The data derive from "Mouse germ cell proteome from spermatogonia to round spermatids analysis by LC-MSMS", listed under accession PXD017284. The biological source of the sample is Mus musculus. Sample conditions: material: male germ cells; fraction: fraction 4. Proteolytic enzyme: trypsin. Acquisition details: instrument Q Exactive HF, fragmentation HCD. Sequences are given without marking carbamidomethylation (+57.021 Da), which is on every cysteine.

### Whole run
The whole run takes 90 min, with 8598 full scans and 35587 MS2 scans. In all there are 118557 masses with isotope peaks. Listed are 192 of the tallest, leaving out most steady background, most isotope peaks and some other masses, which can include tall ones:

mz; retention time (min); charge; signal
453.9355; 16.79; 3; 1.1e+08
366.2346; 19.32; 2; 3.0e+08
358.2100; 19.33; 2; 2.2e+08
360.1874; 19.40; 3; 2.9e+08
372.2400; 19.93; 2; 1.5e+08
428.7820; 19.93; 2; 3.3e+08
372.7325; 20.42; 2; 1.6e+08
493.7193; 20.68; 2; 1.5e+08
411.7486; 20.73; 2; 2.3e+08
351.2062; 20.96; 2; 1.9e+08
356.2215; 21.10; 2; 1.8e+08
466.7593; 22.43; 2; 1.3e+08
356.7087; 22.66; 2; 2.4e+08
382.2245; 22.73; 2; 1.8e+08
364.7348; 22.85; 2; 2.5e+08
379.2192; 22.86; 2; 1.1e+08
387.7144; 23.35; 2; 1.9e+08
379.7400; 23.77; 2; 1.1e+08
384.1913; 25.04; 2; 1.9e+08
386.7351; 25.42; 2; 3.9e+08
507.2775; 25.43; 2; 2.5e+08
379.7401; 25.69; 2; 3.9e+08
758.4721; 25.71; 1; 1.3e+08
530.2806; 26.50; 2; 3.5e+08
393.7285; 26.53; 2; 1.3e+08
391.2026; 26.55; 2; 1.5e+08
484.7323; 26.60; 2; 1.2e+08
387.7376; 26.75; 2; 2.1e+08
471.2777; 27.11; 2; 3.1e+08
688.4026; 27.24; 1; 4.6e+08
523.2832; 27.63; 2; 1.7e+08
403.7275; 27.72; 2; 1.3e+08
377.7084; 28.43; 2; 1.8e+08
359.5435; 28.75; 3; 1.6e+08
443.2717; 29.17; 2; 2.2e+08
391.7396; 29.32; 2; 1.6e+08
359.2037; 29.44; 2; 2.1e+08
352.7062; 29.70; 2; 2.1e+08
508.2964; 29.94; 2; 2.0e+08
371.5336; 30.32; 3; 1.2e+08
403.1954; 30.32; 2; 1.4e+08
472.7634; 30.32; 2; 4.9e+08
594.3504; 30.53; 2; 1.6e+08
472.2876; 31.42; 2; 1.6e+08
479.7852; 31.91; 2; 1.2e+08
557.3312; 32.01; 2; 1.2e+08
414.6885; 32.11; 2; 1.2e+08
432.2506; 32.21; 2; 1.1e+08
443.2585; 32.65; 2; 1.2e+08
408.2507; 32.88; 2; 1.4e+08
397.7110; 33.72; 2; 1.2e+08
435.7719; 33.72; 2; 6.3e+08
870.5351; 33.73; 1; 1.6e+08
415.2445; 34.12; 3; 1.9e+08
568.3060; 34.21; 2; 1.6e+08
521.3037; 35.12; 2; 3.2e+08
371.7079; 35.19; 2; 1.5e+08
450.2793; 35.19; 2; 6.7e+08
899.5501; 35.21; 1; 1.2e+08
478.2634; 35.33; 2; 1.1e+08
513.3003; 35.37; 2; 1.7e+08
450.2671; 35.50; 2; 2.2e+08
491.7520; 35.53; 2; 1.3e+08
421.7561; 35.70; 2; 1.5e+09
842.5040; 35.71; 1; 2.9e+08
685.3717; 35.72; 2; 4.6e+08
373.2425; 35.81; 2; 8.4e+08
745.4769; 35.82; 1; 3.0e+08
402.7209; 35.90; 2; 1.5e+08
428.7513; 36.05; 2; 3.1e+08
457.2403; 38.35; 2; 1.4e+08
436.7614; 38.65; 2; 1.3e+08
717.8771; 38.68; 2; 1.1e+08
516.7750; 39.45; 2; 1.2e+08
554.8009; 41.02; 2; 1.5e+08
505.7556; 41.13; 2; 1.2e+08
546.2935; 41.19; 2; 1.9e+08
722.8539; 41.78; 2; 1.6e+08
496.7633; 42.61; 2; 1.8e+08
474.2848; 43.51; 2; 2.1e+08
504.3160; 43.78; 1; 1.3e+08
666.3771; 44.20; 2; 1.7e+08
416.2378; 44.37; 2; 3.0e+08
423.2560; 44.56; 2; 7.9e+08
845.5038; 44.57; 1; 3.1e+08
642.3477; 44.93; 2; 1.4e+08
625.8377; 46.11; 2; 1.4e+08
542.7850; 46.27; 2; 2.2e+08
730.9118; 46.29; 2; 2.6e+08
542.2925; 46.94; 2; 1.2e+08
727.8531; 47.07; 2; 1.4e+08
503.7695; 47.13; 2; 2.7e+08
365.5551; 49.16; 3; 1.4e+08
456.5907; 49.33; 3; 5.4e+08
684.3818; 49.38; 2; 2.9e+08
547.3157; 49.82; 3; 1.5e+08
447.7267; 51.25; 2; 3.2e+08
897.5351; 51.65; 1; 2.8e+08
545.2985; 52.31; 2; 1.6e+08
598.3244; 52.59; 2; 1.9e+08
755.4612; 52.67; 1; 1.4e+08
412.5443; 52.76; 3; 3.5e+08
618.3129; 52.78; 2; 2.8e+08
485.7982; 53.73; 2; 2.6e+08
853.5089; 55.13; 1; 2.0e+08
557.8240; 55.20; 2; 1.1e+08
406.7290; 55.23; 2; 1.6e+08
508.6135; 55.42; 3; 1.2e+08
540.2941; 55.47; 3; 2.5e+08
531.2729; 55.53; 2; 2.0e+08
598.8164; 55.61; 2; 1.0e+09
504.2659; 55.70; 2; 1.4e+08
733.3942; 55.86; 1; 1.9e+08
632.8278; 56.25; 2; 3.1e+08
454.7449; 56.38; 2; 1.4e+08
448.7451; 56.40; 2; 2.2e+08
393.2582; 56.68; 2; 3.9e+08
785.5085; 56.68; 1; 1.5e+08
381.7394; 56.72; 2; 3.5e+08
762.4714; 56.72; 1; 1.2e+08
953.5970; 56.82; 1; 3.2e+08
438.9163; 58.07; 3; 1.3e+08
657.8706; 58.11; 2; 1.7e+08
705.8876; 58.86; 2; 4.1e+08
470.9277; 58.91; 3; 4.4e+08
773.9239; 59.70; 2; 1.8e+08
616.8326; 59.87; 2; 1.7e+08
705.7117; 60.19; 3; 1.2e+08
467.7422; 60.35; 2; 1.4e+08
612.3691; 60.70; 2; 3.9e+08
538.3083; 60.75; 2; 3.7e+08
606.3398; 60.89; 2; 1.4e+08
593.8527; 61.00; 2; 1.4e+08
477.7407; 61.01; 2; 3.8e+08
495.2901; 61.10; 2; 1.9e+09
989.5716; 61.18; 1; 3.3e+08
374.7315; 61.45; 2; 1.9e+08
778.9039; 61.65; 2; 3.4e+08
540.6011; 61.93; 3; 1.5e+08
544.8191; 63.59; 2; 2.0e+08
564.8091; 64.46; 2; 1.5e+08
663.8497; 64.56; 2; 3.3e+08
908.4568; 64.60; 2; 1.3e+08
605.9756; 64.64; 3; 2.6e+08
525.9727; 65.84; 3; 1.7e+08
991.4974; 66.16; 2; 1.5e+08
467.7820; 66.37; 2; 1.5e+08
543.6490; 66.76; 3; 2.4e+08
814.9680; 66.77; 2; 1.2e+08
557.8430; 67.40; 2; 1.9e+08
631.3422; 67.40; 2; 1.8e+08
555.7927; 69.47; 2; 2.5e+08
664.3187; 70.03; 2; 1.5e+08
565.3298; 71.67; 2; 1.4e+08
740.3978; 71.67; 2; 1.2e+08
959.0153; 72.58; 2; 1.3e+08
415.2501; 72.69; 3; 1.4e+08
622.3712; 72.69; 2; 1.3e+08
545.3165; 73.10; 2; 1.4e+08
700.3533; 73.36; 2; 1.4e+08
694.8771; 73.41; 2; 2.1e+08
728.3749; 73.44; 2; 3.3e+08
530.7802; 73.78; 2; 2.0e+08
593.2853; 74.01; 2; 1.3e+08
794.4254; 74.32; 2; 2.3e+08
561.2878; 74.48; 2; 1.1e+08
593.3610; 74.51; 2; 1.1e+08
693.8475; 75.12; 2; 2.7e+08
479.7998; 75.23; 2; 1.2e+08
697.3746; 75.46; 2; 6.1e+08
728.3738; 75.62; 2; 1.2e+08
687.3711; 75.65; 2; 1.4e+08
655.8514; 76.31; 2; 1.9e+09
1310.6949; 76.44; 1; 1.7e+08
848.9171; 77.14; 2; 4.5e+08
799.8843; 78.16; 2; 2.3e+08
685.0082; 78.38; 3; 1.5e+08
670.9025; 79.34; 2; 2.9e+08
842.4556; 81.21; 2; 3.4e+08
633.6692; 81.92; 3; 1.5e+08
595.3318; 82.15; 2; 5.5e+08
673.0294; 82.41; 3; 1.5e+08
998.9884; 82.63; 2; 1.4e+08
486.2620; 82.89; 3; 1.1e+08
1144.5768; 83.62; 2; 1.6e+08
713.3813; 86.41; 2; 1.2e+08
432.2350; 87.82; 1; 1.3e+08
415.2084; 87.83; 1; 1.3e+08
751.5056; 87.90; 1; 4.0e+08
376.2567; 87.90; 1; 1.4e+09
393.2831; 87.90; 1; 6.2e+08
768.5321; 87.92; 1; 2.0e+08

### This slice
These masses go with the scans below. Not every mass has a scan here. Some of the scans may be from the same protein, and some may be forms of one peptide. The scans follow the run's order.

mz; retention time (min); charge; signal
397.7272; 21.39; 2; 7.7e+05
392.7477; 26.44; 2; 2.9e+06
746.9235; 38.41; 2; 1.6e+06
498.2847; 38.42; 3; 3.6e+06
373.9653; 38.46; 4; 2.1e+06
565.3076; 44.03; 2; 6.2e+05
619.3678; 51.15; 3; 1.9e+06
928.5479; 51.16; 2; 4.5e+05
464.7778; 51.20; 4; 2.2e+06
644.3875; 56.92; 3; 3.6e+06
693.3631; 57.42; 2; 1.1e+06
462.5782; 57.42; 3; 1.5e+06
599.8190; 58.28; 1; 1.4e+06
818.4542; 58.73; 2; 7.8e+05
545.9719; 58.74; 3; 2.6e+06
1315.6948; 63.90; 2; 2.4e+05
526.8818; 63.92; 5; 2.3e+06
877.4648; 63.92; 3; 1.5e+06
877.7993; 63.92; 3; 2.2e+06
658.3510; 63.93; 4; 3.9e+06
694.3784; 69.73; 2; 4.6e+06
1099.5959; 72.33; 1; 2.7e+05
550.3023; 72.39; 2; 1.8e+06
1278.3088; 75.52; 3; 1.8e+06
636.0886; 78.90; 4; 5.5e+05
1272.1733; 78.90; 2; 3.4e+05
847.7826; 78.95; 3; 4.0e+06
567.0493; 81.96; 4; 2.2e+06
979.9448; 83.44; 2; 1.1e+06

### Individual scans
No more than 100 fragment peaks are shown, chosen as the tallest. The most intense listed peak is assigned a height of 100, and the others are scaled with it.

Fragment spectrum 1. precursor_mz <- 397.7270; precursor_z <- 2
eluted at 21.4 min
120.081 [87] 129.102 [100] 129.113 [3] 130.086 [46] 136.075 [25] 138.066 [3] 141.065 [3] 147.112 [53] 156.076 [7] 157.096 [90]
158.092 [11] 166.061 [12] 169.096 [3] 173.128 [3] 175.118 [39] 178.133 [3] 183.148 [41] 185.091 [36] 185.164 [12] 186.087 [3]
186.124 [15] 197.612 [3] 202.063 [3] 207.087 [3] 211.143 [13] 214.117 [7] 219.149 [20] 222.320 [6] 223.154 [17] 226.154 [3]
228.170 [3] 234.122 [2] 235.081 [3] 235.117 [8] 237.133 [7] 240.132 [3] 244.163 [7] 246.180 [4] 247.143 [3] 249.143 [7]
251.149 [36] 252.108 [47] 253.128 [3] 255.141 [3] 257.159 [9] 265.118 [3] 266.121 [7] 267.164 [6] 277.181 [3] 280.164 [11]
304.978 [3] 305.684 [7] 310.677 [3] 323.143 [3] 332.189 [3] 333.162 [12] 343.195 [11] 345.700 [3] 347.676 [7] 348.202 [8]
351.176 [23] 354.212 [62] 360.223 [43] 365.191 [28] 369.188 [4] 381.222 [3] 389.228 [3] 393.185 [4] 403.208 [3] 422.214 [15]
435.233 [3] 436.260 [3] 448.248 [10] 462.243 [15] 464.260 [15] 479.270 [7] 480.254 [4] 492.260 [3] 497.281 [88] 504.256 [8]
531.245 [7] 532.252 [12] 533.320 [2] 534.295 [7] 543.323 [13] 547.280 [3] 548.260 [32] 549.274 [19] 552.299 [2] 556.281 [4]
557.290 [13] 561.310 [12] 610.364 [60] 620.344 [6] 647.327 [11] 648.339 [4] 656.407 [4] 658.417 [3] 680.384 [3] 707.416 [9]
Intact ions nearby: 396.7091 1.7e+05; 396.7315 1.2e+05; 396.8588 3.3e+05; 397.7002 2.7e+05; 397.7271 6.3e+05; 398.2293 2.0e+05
Labelled peaks: 147.112 = y(1) +K; 246.180 = y(2) +V; 360.223 = y(3) +N; 497.281 = y(4) +H; 249.143 = y(4)++; 610.364 = y(5) +L; 305.684 = y(5)++; 707.416 = y(6) +P; 354.212 = y(6)++; 185.091 = b(2) +SP; 435.233 = b(4) +LH; 549.274 = b(5) +N; 648.339 = b(6) +V; 129.102 = y(1)-H2O; 130.086 = y(1)-NH3; 228.170 = y(2)-H2O; 343.195 = y(3)-NH3; 479.270 = y(4)-H2O; 480.254 = y(4)-NH3; 345.700 = y(6)-NH3++; 280.164 = b(3)-H2O; 532.252 = b(5)-NH3; 157.096 = a(2); 620.344 = a(6); 348.202 = PLH internal; 351.176 = HNV internal; 365.191 = LHN internal; 462.243 = PLHN internal; 464.260 = LHNV internal; 561.310 = PLHNV internal
Possible identities:
  SPLHNVK: 99%
From: Prolyl endopeptidase (Prep, Q9QUR6)

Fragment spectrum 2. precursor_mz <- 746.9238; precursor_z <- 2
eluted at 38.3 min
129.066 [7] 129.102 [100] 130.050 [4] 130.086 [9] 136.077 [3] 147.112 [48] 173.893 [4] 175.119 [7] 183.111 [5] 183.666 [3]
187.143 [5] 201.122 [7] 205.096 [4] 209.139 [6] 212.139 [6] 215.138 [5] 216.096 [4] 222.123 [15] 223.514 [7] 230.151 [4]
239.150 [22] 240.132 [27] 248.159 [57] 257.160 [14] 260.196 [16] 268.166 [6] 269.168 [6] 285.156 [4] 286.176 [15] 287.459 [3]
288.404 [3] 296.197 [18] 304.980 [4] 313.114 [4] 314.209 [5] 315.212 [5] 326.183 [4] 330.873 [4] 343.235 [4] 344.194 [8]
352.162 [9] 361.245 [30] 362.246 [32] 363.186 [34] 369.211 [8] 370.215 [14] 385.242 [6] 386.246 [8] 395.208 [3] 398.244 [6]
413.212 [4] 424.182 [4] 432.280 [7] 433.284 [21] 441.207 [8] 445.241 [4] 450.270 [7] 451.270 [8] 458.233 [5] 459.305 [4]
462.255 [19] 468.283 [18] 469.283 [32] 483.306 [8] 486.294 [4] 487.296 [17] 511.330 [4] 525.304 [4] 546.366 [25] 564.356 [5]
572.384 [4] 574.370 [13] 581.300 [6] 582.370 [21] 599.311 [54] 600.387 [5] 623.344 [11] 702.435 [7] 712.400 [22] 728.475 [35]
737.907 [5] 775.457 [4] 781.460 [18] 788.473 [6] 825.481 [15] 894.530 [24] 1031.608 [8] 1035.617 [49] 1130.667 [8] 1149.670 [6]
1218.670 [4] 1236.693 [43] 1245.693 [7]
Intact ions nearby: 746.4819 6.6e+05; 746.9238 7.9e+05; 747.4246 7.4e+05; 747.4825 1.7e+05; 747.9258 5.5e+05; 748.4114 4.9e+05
Labelled peaks: 147.112 = y(1) +K; 248.159 = y(2) +T; 363.186 = y(3) +D; 462.255 = y(4) +V; 599.311 = y(5) +H; 712.400 = y(6) +I; 825.481 = y(7) +L; 1035.617 = y(9) +PL; 1149.670 = y(10) +N; 1236.693 = y(11) +S; 257.160 = b(2) +KQ; 344.194 = b(3) +S; 458.233 = b(4) +N; 781.460 = b(7) +PLL; 894.530 = b(8) +I; 1031.608 = b(9) +H; 1130.667 = b(10) +V; 1245.693 = b(11) +D; 623.344 = b(11)++; 129.102 = y(1)-H2O; 130.086 = y(1)-NH3; 230.151 = y(2)-H2O; 581.300 = y(5)-H2O; 1218.670 = y(11)-H2O; 239.150 = b(2)-H2O; 240.132 = b(2)-NH3; 326.183 = b(3)-H2O; 441.207 = b(4)-NH3; 216.096 = QS internal; 352.162 = HVD internal; 574.370 = PLLIH internal
Possible identities:
  KQSNPLLIHVDTK: 99%
From: Prolyl endopeptidase (Prep, Q9QUR6)

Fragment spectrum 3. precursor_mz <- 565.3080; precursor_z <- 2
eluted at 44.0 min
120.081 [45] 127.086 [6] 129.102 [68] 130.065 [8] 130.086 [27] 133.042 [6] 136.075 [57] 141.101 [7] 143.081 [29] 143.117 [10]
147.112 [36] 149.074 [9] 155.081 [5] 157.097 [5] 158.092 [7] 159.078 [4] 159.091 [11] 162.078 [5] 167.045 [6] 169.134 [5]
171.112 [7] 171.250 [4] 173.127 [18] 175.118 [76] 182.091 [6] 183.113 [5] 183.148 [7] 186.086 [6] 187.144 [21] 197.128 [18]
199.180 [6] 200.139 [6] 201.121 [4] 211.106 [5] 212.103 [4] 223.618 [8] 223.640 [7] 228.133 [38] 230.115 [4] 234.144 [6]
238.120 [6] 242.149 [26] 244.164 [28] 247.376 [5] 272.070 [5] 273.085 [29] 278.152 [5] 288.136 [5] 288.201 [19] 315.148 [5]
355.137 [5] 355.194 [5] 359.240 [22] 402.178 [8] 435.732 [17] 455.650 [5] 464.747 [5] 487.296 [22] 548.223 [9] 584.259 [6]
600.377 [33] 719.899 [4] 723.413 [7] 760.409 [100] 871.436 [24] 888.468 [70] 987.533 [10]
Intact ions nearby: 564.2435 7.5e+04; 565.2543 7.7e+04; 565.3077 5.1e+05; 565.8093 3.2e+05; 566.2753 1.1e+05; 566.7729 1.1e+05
Labelled peaks: 175.118 = y(1) +R; 288.201 = y(2) +L; 359.240 = y(3) +A; 487.296 = y(4) +Q; 600.377 = y(5) +L; 760.409 = y(6) +C; 888.468 = y(7) +Q; 987.533 = y(8) +V; 143.081 = b(2) +AA; 242.149 = b(3) +V; 158.092 = y(1)-NH3; 871.436 = y(7)-NH3; 402.178 = QCL internal; 133.042 = immonium C(cam)
Possible identities:
  AAVQCLQALR: 99%
From: HEAT repeat-containing protein 1 (Heatr1, G3X9B1)

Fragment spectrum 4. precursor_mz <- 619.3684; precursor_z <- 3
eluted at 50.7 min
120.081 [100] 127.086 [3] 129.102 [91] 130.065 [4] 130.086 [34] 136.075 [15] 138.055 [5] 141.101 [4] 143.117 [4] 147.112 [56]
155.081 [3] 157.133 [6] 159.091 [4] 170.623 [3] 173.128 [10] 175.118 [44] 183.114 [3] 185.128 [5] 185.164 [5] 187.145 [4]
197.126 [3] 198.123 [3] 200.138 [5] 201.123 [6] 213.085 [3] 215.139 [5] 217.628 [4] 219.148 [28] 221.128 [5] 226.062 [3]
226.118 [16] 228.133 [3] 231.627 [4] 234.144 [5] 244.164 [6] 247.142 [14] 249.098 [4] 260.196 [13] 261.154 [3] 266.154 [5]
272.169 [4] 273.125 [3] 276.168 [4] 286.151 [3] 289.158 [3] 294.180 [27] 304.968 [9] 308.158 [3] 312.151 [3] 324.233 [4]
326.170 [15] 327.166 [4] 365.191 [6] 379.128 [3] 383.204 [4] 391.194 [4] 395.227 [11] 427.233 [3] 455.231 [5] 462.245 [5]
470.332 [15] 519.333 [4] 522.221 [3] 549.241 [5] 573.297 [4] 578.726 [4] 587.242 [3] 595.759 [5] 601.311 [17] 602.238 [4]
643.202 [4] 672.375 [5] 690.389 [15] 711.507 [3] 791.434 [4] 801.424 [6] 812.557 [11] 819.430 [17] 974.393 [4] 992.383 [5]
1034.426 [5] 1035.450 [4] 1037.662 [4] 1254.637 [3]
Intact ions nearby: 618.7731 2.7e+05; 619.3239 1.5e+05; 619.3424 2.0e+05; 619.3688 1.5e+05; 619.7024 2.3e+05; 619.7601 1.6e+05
Labelled peaks: 147.112 = y(1) +K; 260.196 = y(2) +L; 187.145 = y(3)++ +I; 470.332 = y(4) +P; 711.507 = y(6) +IK; 812.557 = y(7) +T; 1037.662 = y(9) +PQ; 519.333 = y(9)++; 383.204 = b(3) +EPR; 289.158 = b(5)++ +PP; 690.389 = b(6) +L; 819.430 = b(7) +E; 573.297 = b(10)++ +PQT; 129.102 = y(1)-H2O; 130.086 = y(1)-NH3; 365.191 = b(3)-H2O; 462.245 = b(4)-H2O; 231.627 = b(4)-H2O++; 672.375 = b(6)-H2O; 801.424 = b(7)-H2O; 791.434 = a(7); 327.166 = PQT internal
Possible identities:
  EPRPPLEPQTIKPILK: 99%
From: Stalled ribosome sensor GCN1 (Gcn1, E9PVA8)

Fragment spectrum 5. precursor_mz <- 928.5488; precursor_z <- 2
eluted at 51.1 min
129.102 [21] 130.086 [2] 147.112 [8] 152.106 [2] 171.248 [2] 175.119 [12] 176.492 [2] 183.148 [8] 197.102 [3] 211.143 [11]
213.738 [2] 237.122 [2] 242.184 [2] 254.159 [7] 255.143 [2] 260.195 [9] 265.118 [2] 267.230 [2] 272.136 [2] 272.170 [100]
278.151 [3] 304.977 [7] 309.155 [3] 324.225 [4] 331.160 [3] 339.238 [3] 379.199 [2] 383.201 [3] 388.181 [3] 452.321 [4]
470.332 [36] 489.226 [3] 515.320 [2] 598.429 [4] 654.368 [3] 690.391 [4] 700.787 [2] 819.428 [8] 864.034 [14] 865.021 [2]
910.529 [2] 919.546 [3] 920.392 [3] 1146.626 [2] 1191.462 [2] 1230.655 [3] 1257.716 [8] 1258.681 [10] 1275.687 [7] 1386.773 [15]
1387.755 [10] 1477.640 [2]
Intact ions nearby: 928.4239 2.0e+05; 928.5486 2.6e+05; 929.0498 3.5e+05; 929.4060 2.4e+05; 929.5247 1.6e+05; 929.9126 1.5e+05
Same neutral mass as scan 4, at another charge and at about the same time. Recurring here: scan 4's b(3), b(6), b(7), y(1), y(2) and y(4).
Labelled peaks: 147.112 = y(1) +K; 260.195 = y(2) +L; 470.332 = y(4) +PI; 598.429 = y(5) +K; 864.034 = y(15)++; 383.201 = b(3) +EPR; 690.391 = b(6) +PPL; 819.428 = b(7) +E; 1258.681 = b(11); 1386.773 = b(12) +K; 129.102 = y(1)-H2O; 130.086 = y(1)-NH3; 242.184 = y(2)-H2O; 452.321 = y(4)-H2O; 919.546 = parent-H2O++; 324.225 = PIL internal; 339.238 = IKP internal
Possible identities:
  EPRPPLEPQTIKPILK: 99%
From: Stalled ribosome sensor GCN1 (Gcn1, E9PVA8)

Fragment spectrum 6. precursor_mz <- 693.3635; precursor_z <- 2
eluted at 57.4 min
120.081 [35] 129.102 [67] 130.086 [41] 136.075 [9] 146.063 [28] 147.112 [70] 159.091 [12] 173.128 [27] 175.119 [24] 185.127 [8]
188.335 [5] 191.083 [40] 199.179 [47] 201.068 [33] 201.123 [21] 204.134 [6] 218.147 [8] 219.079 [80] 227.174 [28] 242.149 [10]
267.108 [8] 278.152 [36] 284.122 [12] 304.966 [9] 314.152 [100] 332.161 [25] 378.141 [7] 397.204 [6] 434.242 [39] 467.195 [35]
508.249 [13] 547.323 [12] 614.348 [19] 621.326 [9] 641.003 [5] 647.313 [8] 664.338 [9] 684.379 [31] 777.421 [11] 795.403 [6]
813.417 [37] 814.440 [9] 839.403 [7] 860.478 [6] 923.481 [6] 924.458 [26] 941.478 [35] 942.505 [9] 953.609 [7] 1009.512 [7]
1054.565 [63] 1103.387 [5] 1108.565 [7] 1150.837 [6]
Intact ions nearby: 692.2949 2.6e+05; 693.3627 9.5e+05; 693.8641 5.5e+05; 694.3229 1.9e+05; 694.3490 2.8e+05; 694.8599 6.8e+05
Labelled peaks: 147.112 = y(1) +K; 278.152 = y(2) +M; 434.242 = y(4) +GV; 547.323 = y(5) +I; 684.379 = y(6) +H; 813.417 = y(7) +E; 941.478 = y(8) +Q; 1054.565 = y(9) +L; 219.079 = b(2) +MS; 332.161 = b(3) +I; 839.403 = b(7); 1009.512 = b(9) +IG; 1108.565 = b(10) +V; 129.102 = y(1)-H2O; 130.086 = y(1)-NH3; 795.403 = y(7)-H2O; 923.481 = y(8)-H2O; 924.458 = y(8)-NH3; 201.068 = b(2)-H2O; 314.152 = b(3)-H2O; 191.083 = a(2); 173.128 = SI-CO internal; 199.179 = IL-CO internal; 201.123 = SI internal; 227.174 = IL internal; 242.149 = LQ internal; 267.108 = EH internal; 508.249 = LQEH internal
Possible identities:
  MSILQEHIGVMK: 99%
From: HEAT repeat-containing protein 1 (Heatr1, G3X9B1)

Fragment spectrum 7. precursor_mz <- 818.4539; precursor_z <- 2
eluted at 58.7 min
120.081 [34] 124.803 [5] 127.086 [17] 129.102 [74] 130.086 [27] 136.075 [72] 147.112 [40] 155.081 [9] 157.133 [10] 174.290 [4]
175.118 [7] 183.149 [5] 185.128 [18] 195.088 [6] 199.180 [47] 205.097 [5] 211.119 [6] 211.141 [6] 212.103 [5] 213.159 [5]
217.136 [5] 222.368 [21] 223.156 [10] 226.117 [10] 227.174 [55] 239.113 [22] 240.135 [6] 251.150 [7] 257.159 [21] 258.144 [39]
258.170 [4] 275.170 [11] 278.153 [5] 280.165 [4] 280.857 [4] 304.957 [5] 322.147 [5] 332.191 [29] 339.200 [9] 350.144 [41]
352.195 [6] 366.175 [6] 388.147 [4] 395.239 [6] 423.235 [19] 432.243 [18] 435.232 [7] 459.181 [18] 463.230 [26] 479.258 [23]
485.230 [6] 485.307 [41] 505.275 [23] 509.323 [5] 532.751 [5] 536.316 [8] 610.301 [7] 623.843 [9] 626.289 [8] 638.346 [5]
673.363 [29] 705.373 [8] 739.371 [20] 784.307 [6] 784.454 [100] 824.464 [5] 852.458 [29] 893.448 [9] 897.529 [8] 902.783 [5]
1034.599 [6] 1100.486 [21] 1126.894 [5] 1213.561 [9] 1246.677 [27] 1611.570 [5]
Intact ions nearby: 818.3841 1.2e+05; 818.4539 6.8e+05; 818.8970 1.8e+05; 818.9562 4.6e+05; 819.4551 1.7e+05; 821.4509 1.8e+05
Labelled peaks: 147.112 = y(1) +K; 275.170 = y(2) +Q; 485.307 = y(4) +PL; 784.454 = y(7) +PTT; 897.529 = y(8) +I; 1034.599 = y(9) +H; 1246.677 = y(11) +PD; 623.843 = y(11)++; 705.373 = y(12)++ +Y; 227.174 = b(2) +LL; 739.371 = b(6); 852.458 = b(7) +I; 129.102 = y(1)-H2O; 130.086 = y(1)-NH3; 257.159 = y(2)-H2O; 258.144 = y(2)-NH3; 199.180 = a(2); 824.464 = a(7); 183.149 = IP-CO internal; 211.141 = IP internal; 223.156 = HI-CO internal; 251.150 = HI internal; 339.200 = PLQ internal; 350.144 = PDH internal; 366.175 = DHI internal; 463.230 = PDHI internal; 638.346 = PTTPLQ internal; 136.075 = immonium Y
Possible identities:
  LLYPDHIPTTPLQK: 99%
From: Ubiquinone biosynthesis protein COQ4 homolog, mitochondrial (Coq4, Q8BGB8)

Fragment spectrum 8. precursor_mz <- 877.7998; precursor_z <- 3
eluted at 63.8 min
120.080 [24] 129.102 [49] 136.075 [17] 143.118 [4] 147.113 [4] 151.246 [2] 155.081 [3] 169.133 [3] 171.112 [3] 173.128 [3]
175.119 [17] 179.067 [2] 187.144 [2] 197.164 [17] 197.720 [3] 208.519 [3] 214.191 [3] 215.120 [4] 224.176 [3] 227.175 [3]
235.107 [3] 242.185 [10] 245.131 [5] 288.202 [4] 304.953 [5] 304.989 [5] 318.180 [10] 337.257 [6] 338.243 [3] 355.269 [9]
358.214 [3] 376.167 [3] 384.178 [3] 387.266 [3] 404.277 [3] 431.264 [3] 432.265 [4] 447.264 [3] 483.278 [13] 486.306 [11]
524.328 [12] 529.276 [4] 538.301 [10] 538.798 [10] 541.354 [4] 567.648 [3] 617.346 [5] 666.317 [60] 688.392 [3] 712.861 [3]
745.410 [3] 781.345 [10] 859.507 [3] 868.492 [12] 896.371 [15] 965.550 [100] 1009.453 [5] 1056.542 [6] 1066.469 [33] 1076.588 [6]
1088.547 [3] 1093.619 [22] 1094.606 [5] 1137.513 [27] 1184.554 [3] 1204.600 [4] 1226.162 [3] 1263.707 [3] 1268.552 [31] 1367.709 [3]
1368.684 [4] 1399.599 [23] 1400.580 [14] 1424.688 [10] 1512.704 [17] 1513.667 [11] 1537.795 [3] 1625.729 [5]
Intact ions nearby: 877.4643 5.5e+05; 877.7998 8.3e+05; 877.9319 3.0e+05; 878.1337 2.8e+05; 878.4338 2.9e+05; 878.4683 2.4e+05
Labelled peaks: 175.119 = y(1) +R; 288.202 = y(2) +L; 387.266 = y(3) +V; 524.328 = y(4) +H; 868.492 = y(8); 965.550 = y(9) +P; 483.278 = y(9)++; 1093.619 = y(10) +Q; 1263.707 = y(12) +GI; 242.185 = b(2) +KL; 529.276 = b(9)++; 1204.600 = b(10) +F; 1367.709 = b(11) +Y; 1424.688 = b(12) +G; 712.861 = b(12)++; 1537.795 = b(13) +I; 1076.588 = y(10)-NH3; 538.301 = y(10)-H2O++; 538.798 = y(10)-NH3++; 224.176 = b(2)-H2O; 214.191 = a(2); 120.080 = immonium F; 136.075 = immonium Y
Possible identities:
  KLKDDQTLDFYGIQPGSTVHVLR isolated at M+1: 99%
From: Ubiquitin-like protein 7 (Ubl7, Q91W67)

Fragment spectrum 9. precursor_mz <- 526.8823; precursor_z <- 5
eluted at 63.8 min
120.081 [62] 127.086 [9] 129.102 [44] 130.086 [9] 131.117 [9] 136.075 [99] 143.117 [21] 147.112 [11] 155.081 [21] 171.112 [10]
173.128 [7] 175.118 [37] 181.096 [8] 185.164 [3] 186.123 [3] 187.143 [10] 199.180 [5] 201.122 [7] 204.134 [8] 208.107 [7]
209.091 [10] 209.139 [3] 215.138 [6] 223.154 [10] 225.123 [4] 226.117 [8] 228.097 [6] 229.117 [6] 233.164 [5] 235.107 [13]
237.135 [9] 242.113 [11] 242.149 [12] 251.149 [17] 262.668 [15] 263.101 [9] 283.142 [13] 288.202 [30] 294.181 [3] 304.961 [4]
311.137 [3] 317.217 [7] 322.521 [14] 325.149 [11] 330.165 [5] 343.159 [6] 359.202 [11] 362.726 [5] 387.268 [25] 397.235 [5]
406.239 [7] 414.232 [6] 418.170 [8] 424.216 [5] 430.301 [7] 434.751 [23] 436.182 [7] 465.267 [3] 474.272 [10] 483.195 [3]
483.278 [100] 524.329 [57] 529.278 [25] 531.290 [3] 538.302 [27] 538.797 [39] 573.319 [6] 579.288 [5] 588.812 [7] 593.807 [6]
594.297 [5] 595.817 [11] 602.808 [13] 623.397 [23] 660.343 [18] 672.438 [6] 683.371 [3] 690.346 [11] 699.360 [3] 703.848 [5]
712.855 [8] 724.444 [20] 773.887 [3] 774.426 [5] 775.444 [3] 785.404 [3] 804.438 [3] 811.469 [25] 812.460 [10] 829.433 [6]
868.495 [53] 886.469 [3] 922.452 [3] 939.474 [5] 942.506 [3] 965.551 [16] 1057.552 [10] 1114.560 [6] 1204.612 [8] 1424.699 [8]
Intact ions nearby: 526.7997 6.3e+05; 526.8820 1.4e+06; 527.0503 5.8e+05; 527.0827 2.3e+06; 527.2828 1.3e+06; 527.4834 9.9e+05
Labelled peaks: 175.118 = y(1) +R; 288.202 = y(2) +L; 387.268 = y(3) +V; 524.329 = y(4) +H; 262.668 = y(4)++; 623.397 = y(5) +V; 724.444 = y(6) +T; 362.726 = y(6)++; 811.469 = y(7) +S; 406.239 = y(7)++; 868.495 = y(8) +G; 434.751 = y(8)++; 965.551 = y(9) +P; 483.278 = y(9)++; 322.521 = y(9)+++; 829.433 = b(7); 1057.552 = b(9) +LD; 529.278 = b(9)++; 1204.612 = b(10) +F; 602.808 = b(10)++; 1424.699 = b(12) +YG; 712.855 = b(12)++; 397.235 = y(7)-H2O++; 474.272 = y(9)-H2O++; 538.302 = y(10)-H2O++; 538.797 = y(10)-NH3++; 593.807 = b(10)-H2O++; 594.297 = b(10)-NH3++; 703.848 = b(12)-H2O++; 127.086 = PG-CO internal; 143.117 = GI-CO internal; 155.081 = PG internal; 171.112 = GI internal; 173.128 = TV-CO internal; 187.143 = TL-CO internal; 201.122 = TV internal; 209.139 = VH-CO internal; 215.138 = TL internal; 226.117 = QP internal; 229.117 = LD internal; 235.107 = DF-CO internal; 237.135 = VH internal; 242.113 = PGS internal; 242.149 = IQ internal; 263.101 = DF internal; 283.142 = FY-CO internal; 311.137 = FY internal; 330.165 = TLD internal; 343.159 = PGST internal; 579.288 = PGSTVH internal; 120.081 = immonium F; 136.075 = immonium Y
Possible identities:
  KLKDDQTLDFYGIQPGSTVHVLR: 99%
From: Ubiquitin-like protein 7 (Ubl7, Q91W67)

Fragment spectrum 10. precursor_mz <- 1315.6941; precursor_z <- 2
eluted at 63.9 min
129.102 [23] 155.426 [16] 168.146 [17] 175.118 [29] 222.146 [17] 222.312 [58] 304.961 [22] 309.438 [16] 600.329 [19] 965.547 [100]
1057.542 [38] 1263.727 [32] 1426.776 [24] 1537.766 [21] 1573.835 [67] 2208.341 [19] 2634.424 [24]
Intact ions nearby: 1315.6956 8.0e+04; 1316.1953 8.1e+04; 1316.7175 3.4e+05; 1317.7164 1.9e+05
Same neutral mass as scan 9, at another charge and at about the same time. The peaks in common include that scan's b(9), y(1) and y(9).
Labelled peaks: 175.118 = y(1) +R; 965.547 = y(9); 1263.727 = y(12) +GIQ; 1426.776 = y(13) +Y; 1573.835 = y(14) +F; 600.329 = b(5); 1057.542 = b(9); 1537.766 = b(13)
Possible identities:
  KLKDDQTLDFYGIQPGSTVHVLR: 90%
From: Ubiquitin-like protein 7 (Ubl7, Q91W67)

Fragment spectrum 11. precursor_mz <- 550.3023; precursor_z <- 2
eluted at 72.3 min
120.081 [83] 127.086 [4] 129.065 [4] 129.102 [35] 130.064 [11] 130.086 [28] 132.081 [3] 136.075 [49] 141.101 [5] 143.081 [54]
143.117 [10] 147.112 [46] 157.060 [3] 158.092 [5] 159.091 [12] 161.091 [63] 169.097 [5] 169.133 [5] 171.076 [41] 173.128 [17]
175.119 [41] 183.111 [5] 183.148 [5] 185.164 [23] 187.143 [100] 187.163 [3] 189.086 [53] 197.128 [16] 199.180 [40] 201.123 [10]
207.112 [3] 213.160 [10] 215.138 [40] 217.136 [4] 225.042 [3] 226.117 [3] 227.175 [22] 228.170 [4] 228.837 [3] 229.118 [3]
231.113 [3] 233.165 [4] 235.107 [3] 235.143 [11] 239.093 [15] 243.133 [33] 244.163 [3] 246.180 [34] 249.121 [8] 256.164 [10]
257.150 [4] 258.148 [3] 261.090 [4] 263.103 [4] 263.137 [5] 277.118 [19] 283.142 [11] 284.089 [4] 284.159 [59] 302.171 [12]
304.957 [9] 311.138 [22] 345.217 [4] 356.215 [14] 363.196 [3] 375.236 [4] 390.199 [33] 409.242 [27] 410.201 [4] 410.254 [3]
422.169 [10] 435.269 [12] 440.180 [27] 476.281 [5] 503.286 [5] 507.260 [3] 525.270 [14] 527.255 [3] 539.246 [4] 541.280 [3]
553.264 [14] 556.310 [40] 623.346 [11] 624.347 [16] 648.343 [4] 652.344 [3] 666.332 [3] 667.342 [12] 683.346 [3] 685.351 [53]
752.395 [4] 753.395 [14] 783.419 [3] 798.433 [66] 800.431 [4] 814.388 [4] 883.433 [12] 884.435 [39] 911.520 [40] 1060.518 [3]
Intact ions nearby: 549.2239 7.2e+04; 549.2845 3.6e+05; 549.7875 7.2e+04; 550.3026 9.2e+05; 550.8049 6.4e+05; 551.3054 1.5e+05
Labelled peaks: 147.112 = y(1) +K; 246.180 = y(2) +V; 409.242 = y(3) +Y; 556.310 = y(4) +F; 685.351 = y(5) +E; 798.433 = y(6) +L; 911.520 = y(7) +L; 189.086 = b(2) +ST; 302.171 = b(3) +L; 129.102 = y(1)-H2O; 130.086 = y(1)-NH3; 228.170 = y(2)-H2O; 667.342 = y(5)-H2O; 171.076 = b(2)-H2O; 284.159 = b(3)-H2O; 161.091 = a(2); 187.143 = TL-CO internal; 197.128 = TL-H2O internal; 199.180 = LL-CO internal; 215.138 = TL internal; 227.175 = LL internal; 235.143 = YV-CO internal; 243.133 = LE internal; 249.121 = EF-CO internal; 263.137 = YV internal; 277.118 = EF internal; 283.142 = FY-CO internal; 311.138 = FY internal; 356.215 = LLE internal; 390.199 = LEF internal; 422.169 = EFY-H2O internal; 440.180 = EFY internal; 503.286 = LLEF internal; 539.246 = EFYV internal; 553.264 = LEFY internal; 120.081 = immonium F; 136.075 = immonium Y
Possible identities:
  STLLEFYVK: 99%
From: Stalled ribosome sensor GCN1 (Gcn1, E9PVA8)

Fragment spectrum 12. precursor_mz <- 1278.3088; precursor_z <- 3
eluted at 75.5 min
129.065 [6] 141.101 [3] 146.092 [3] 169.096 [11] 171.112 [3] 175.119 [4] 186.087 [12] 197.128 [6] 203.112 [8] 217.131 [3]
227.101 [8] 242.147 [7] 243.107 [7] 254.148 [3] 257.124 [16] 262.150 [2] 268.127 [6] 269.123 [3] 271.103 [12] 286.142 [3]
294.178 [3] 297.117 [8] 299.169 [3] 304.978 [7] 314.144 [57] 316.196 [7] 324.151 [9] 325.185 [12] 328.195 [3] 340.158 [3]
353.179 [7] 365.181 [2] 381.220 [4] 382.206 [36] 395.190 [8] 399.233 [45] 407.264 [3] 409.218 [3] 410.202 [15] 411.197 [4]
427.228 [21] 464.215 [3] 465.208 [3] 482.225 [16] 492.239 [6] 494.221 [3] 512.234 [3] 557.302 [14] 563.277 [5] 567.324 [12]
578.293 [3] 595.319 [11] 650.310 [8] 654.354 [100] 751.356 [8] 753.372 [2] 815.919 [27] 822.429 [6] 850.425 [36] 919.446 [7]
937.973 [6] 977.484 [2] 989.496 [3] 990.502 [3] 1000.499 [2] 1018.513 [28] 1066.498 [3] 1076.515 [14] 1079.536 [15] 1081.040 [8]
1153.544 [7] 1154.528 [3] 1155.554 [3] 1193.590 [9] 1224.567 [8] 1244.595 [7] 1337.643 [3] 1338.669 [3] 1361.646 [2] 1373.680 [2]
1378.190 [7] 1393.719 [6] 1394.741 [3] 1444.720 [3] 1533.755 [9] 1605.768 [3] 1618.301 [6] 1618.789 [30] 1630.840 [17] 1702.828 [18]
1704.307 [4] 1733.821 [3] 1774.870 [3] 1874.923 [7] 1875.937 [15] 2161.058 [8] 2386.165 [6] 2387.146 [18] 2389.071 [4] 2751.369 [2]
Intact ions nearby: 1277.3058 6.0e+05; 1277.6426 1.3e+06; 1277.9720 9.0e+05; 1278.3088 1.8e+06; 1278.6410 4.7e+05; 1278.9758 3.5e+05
Labelled peaks: none
Possible identities: unknown

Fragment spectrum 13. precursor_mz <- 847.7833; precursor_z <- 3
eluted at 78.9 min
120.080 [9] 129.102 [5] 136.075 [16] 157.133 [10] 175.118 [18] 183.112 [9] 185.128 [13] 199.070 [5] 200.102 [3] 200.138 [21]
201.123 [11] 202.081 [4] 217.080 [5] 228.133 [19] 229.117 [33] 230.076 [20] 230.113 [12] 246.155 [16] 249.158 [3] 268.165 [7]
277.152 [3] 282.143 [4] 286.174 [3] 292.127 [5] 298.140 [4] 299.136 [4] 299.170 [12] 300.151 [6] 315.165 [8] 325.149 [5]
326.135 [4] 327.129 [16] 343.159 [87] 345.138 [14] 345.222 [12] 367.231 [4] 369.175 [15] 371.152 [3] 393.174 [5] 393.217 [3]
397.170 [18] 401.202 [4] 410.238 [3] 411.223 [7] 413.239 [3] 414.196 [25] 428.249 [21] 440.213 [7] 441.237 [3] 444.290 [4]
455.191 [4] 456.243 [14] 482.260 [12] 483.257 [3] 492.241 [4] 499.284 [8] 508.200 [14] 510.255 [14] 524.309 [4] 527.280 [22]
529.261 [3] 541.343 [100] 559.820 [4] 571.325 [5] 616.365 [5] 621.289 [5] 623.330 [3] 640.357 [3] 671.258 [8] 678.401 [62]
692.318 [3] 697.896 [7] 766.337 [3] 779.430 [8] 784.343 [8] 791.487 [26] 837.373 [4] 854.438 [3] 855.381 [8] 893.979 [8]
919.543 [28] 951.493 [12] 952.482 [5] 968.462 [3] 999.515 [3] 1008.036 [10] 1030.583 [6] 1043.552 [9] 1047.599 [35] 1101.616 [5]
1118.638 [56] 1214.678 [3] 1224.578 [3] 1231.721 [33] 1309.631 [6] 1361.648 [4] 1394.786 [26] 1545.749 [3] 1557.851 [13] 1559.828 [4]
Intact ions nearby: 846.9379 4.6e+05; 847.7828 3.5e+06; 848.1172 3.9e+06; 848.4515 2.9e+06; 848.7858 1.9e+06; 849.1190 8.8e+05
Labelled peaks: 175.118 = y(1) +R; 246.155 = y(2) +A; 345.222 = y(3) +V; 444.290 = y(4) +V; 541.343 = y(5) +P; 678.401 = y(6) +H; 791.487 = y(7) +I; 919.543 = y(8) +Q; 1047.599 = y(9) +Q; 524.309 = y(9)++; 1118.638 = y(10) +A; 559.820 = y(10)++; 1231.721 = y(11) +L; 616.365 = y(11)++; 1394.786 = y(12) +Y; 697.896 = y(12)++; 1557.851 = y(13) +Y; 779.430 = y(13)++; 893.979 = y(15)++ +TQ; 951.493 = y(16)++ +D; 1008.036 = y(17)++ +I; 1043.552 = y(18)++ +A; 229.117 = b(2) +LD; 343.159 = b(3) +N; 456.243 = b(4) +L; 527.280 = b(5) +A; 640.357 = b(6) +I; 1030.583 = y(9)-NH3; 1101.616 = y(10)-NH3; 999.515 = y(17)-NH3++; 325.149 = b(3)-H2O; 326.135 = b(3)-NH3; 510.255 = b(5)-NH3; 201.123 = a(2); 315.165 = a(3); 428.249 = a(4); 499.284 = a(5); 157.133 = LA-CO internal; 185.128 = LA internal; 199.070 = DT-H2O internal; 200.102 = AQ internal; 200.138 = NL-CO internal; 202.081 = DN-CO internal; 217.080 = DT internal; 228.133 = NL internal; 230.076 = DN internal; 230.113 = TQ internal; 249.158 = YL-CO internal; 277.152 = YL internal; 292.127 = QY internal; 299.170 = NLA internal; 327.129 = DTQ-H2O internal; 345.138 = DTQ internal; 367.231 = PVVA internal; 393.174 = TQY internal; 401.202 = AIDT internal; 413.239 = LAID internal; 414.196 = DNLA internal; 440.213 = YYL internal; 455.191 = QYY internal; 508.200 = DTQY internal; 136.075 = immonium Y
Possible identities:
  LDNLAIDTQYYLAQQIHPVVAR: 99%
From: DNA polymerase alpha catalytic subunit (Pola1, P33609)

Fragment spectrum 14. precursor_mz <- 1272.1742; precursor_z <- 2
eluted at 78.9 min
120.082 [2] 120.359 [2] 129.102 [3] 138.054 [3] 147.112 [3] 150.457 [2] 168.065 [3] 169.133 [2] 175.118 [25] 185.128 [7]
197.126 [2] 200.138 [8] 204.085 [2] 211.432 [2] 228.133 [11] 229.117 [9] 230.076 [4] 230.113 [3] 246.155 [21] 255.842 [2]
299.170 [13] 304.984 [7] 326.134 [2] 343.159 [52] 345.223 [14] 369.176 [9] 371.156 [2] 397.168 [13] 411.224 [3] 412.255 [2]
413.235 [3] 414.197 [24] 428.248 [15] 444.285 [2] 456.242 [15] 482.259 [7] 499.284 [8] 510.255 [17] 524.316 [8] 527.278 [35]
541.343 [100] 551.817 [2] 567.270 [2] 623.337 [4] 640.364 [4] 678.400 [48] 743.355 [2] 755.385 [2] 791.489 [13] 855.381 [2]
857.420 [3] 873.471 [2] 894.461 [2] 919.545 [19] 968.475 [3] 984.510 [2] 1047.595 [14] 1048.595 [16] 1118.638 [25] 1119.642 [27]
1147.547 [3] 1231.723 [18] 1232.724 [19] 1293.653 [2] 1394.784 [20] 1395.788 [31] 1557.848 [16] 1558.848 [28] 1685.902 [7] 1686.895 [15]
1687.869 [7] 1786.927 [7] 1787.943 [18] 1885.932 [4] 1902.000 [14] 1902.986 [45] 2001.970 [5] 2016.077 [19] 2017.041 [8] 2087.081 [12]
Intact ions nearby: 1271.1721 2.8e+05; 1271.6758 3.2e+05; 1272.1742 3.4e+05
Labelled peaks: 175.118 = y(1) +R; 246.155 = y(2) +A; 345.223 = y(3) +V; 444.285 = y(4) +V; 541.343 = y(5) +P; 678.400 = y(6) +H; 791.489 = y(7) +I; 919.545 = y(8) +Q; 1047.595 = y(9) +Q; 1118.638 = y(10) +A; 1231.723 = y(11) +L; 1394.784 = y(12) +Y; 1557.848 = y(13) +Y; 1685.902 = y(14) +Q; 229.117 = b(2) +LD; 343.159 = b(3) +N; 456.242 = b(4) +L; 527.278 = b(5) +A; 640.364 = b(6) +I; 755.385 = b(7) +D; 1147.547 = b(10) +TQY; 524.316 = y(5)-NH3; 326.134 = b(3)-NH3; 510.255 = b(5)-NH3; 623.337 = b(6)-NH3; 428.248 = a(4); 499.284 = a(5); 169.133 = PV-CO internal; 185.128 = LA internal; 197.126 = PV internal; 200.138 = NL-CO internal; 228.133 = NL internal; 230.076 = DN internal; 230.113 = TQ internal; 299.170 = NLA internal; 412.255 = NLAI internal; 413.235 = LAID internal; 414.197 = DNLA internal; 1048.595 = y(9) M+1; 1119.642 = y(10) M+1; 1232.724 = y(11) M+1; 1395.788 = y(12) M+1; 1558.848 = y(13) M+1; 1686.895 = y(14) M+1
Possible identities:
  LDNLAIDTQYYLAQQIHPVVAR isolated at M+2: 60%
  LDNLAIDTQ[Deamidated]YYLAQQIHPVVAR isolated at M+1: 35%
Deamidation and a 13C precursor both add about 1 Da.
From: DNA polymerase alpha catalytic subunit (Pola1, P33609)

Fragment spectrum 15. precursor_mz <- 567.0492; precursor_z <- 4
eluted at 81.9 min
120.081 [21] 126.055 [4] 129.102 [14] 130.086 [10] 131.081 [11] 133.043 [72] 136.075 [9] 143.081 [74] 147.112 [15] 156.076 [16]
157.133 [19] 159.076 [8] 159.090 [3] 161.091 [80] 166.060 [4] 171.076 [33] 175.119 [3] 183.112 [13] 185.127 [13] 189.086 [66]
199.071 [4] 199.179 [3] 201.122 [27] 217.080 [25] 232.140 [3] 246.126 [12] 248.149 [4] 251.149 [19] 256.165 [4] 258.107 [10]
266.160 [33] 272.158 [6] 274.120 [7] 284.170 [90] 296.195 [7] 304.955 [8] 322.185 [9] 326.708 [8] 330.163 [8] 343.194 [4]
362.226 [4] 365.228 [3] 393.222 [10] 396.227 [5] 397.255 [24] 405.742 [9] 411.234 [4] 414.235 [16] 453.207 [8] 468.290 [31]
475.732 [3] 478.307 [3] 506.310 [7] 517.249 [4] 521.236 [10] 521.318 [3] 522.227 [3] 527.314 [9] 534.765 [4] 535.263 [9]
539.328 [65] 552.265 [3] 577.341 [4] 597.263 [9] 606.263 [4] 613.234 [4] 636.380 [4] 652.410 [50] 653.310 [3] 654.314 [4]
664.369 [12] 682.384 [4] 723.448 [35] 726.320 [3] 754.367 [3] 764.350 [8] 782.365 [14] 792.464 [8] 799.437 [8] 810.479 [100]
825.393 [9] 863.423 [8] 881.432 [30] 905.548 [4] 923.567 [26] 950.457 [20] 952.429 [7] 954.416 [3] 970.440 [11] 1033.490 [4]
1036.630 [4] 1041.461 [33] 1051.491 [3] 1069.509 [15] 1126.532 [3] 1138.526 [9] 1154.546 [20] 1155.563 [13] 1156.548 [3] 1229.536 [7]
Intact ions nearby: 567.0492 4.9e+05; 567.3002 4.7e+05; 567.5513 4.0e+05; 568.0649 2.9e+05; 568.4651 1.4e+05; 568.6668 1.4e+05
Labelled peaks: 147.112 = y(1) +K; 284.170 = y(2) +H; 397.255 = y(3) +L; 468.290 = y(4) +A; 539.328 = y(5) +A; 652.410 = y(6) +L; 326.708 = y(6)++; 723.448 = y(7) +A; 362.226 = y(7)++; 810.479 = y(8) +S; 405.742 = y(8)++; 923.567 = y(9) +L; 189.086 = b(2) +ST; 754.367 = b(7); 970.440 = b(9) +SE; 1069.509 = b(10) +V; 535.263 = b(10)++; 1229.536 = b(11) +C; 129.102 = y(1)-H2O; 130.086 = y(1)-NH3; 266.160 = y(2)-H2O; 792.464 = y(8)-H2O; 905.548 = y(9)-H2O; 171.076 = b(2)-H2O; 258.107 = b(3)-H2O; 952.429 = b(9)-H2O; 1051.491 = b(10)-H2O; 606.263 = b(11)-H2O++; 161.091 = a(2); 131.081 = SA-CO internal; 143.081 = AA internal; 157.133 = AL-CO internal; 159.076 = SA internal; 183.112 = LS-H2O internal; 185.127 = AL internal; 199.071 = SE-H2O internal; 201.122 = LS internal; 217.080 = SE internal; 246.126 = CL-CO internal; 251.149 = LH internal; 256.165 = ALA internal; 272.158 = LSA internal; 274.120 = CL internal; 322.185 = ALH internal; 330.163 = SEL internal; 343.194 = SALA internal; 393.222 = AALH internal; 453.207 = VHSE internal; 133.043 = immonium C(cam)
Possible identities:
  STSELVHSEVCLLSALAALHK: 99%
From: HEAT repeat-containing protein 1 (Heatr1, G3X9B1)

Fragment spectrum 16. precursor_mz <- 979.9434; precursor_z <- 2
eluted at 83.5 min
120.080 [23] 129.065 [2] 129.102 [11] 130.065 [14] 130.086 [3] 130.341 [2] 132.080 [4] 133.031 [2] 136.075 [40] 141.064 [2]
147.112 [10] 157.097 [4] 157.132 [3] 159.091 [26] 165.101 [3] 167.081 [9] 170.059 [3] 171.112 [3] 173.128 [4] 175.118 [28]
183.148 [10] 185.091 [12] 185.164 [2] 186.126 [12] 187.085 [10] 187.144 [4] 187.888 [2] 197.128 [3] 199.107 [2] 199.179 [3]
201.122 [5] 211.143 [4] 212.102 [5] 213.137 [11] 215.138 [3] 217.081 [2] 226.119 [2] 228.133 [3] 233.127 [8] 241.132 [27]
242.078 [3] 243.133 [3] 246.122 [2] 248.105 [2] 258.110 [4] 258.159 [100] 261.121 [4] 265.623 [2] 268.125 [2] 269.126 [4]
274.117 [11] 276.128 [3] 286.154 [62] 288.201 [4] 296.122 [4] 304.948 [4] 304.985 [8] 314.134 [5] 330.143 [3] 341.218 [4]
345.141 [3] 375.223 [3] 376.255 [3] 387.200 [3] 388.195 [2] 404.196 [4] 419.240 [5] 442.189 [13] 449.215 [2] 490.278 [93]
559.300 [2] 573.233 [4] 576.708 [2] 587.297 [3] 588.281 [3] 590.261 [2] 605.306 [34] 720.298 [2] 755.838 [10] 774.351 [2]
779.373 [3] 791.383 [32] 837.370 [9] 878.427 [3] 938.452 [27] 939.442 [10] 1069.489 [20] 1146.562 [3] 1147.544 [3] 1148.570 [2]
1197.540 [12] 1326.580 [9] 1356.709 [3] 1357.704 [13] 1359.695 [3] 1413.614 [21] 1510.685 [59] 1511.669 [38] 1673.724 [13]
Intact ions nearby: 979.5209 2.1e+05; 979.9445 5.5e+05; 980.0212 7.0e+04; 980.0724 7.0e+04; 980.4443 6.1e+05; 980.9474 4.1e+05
Labelled peaks: 175.118 = y(1) +R; 288.201 = y(2) +L; 419.240 = y(3) +M; 490.278 = y(4) +A; 605.306 = y(5) +N[Deamidated]; 791.383 = y(6) +W; 938.452 = y(7) +F; 1069.489 = y(8) +M; 1197.540 = y(9) +Q; 1326.580 = y(10) +E; 1413.614 = y(11) +S; 1510.685 = y(12) +P; 755.838 = y(12)++; 1673.724 = y(13) +Y; 837.370 = y(13)++; 286.154 = b(2) +WV; 449.215 = b(3) +Y; 588.281 = y(5)-NH3; 774.351 = y(6)-NH3; 258.159 = a(2); 157.097 = PS-CO internal; 167.081 = PS-H2O internal; 185.091 = PS internal; 217.081 = SE internal; 233.127 = YP-CO internal; 261.121 = YP internal; 296.122 = PSE-H2O internal; 314.134 = PSE internal; 345.141 = SEQ internal; 442.189 = PSEQ internal; 573.233 = PSEQM internal; 720.298 = PSEQMF internal; 120.080 = immonium F; 136.075 = immonium Y; 159.091 = immonium W
Possible identities:
  WVYPSEQMFWN[Deamidated]AMLR: 99%
From: Holocytochrome c-type synthase (Hccs, P53702)

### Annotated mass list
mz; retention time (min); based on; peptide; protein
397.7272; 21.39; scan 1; SPLHNVK; Prep
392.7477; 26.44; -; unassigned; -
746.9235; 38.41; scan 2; KQSNPLLIHVDTK; Prep
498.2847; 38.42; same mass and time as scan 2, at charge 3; KQSNPLLIHVDTK; Prep
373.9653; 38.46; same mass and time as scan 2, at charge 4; KQSNPLLIHVDTK; Prep
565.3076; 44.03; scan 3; AAVQCLQALR; Heatr1
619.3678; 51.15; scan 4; EPRPPLEPQTIKPILK; Gcn1
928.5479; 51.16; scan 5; EPRPPLEPQTIKPILK; Gcn1
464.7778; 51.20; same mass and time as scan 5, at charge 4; EPRPPLEPQTIKPILK; Gcn1
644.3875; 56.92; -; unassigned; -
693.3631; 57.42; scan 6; MSILQEHIGVMK; Heatr1
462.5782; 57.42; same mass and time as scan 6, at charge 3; MSILQEHIGVMK; Heatr1
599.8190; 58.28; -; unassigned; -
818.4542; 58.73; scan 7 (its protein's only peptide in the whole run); LLYPDHIPTTPLQK; Coq4 (rests on one peptide)
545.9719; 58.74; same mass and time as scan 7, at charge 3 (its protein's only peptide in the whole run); LLYPDHIPTTPLQK; Coq4 (rests on one peptide)
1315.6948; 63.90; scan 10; KLKDDQTLDFYGIQPGSTVHVLR; Ubl7
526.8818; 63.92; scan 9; KLKDDQTLDFYGIQPGSTVHVLR; Ubl7
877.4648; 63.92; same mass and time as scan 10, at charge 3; KLKDDQTLDFYGIQPGSTVHVLR; Ubl7
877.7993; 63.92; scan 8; KLKDDQTLDFYGIQPGSTVHVLR isolated at M+1; Ubl7
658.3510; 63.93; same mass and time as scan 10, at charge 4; KLKDDQTLDFYGIQPGSTVHVLR; Ubl7
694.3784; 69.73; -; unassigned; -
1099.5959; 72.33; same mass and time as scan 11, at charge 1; STLLEFYVK; Gcn1
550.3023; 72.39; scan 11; STLLEFYVK; Gcn1
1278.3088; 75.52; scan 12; unassigned; -
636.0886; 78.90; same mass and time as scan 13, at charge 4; LDNLAIDTQYYLAQQIHPVVAR; Pola1
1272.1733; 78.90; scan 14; LDNLAIDTQYYLAQQIHPVVAR isolated at M+2 (uncertain); Pola1
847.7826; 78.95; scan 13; LDNLAIDTQYYLAQQIHPVVAR; Pola1
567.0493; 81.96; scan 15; STSELVHSEVCLLSALAALHK; Heatr1
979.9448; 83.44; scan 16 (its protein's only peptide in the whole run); WVYPSEQMFWN[Deamidated]AMLR; Hccs (rests on one peptide)

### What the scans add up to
- Scans 1 and 2: 2 peptides of Prolyl endopeptidase (Prep, Q9QUR6). These scans cover residues 615-621 and 665-677 of its 710 residues.
- Scans 3, 6 and 15: 3 peptides of HEAT repeat-containing protein 1 (Heatr1, G3X9B1). These scans cover residues 937-946, 1745-1765 and 1844-1855 of its 2143 residues.
- Scans 4, 5 and 11: 2 peptides of Stalled ribosome sensor GCN1 (Gcn1, E9PVA8). These scans cover residues 221-229 and 2580-2595 of its 2671 residues.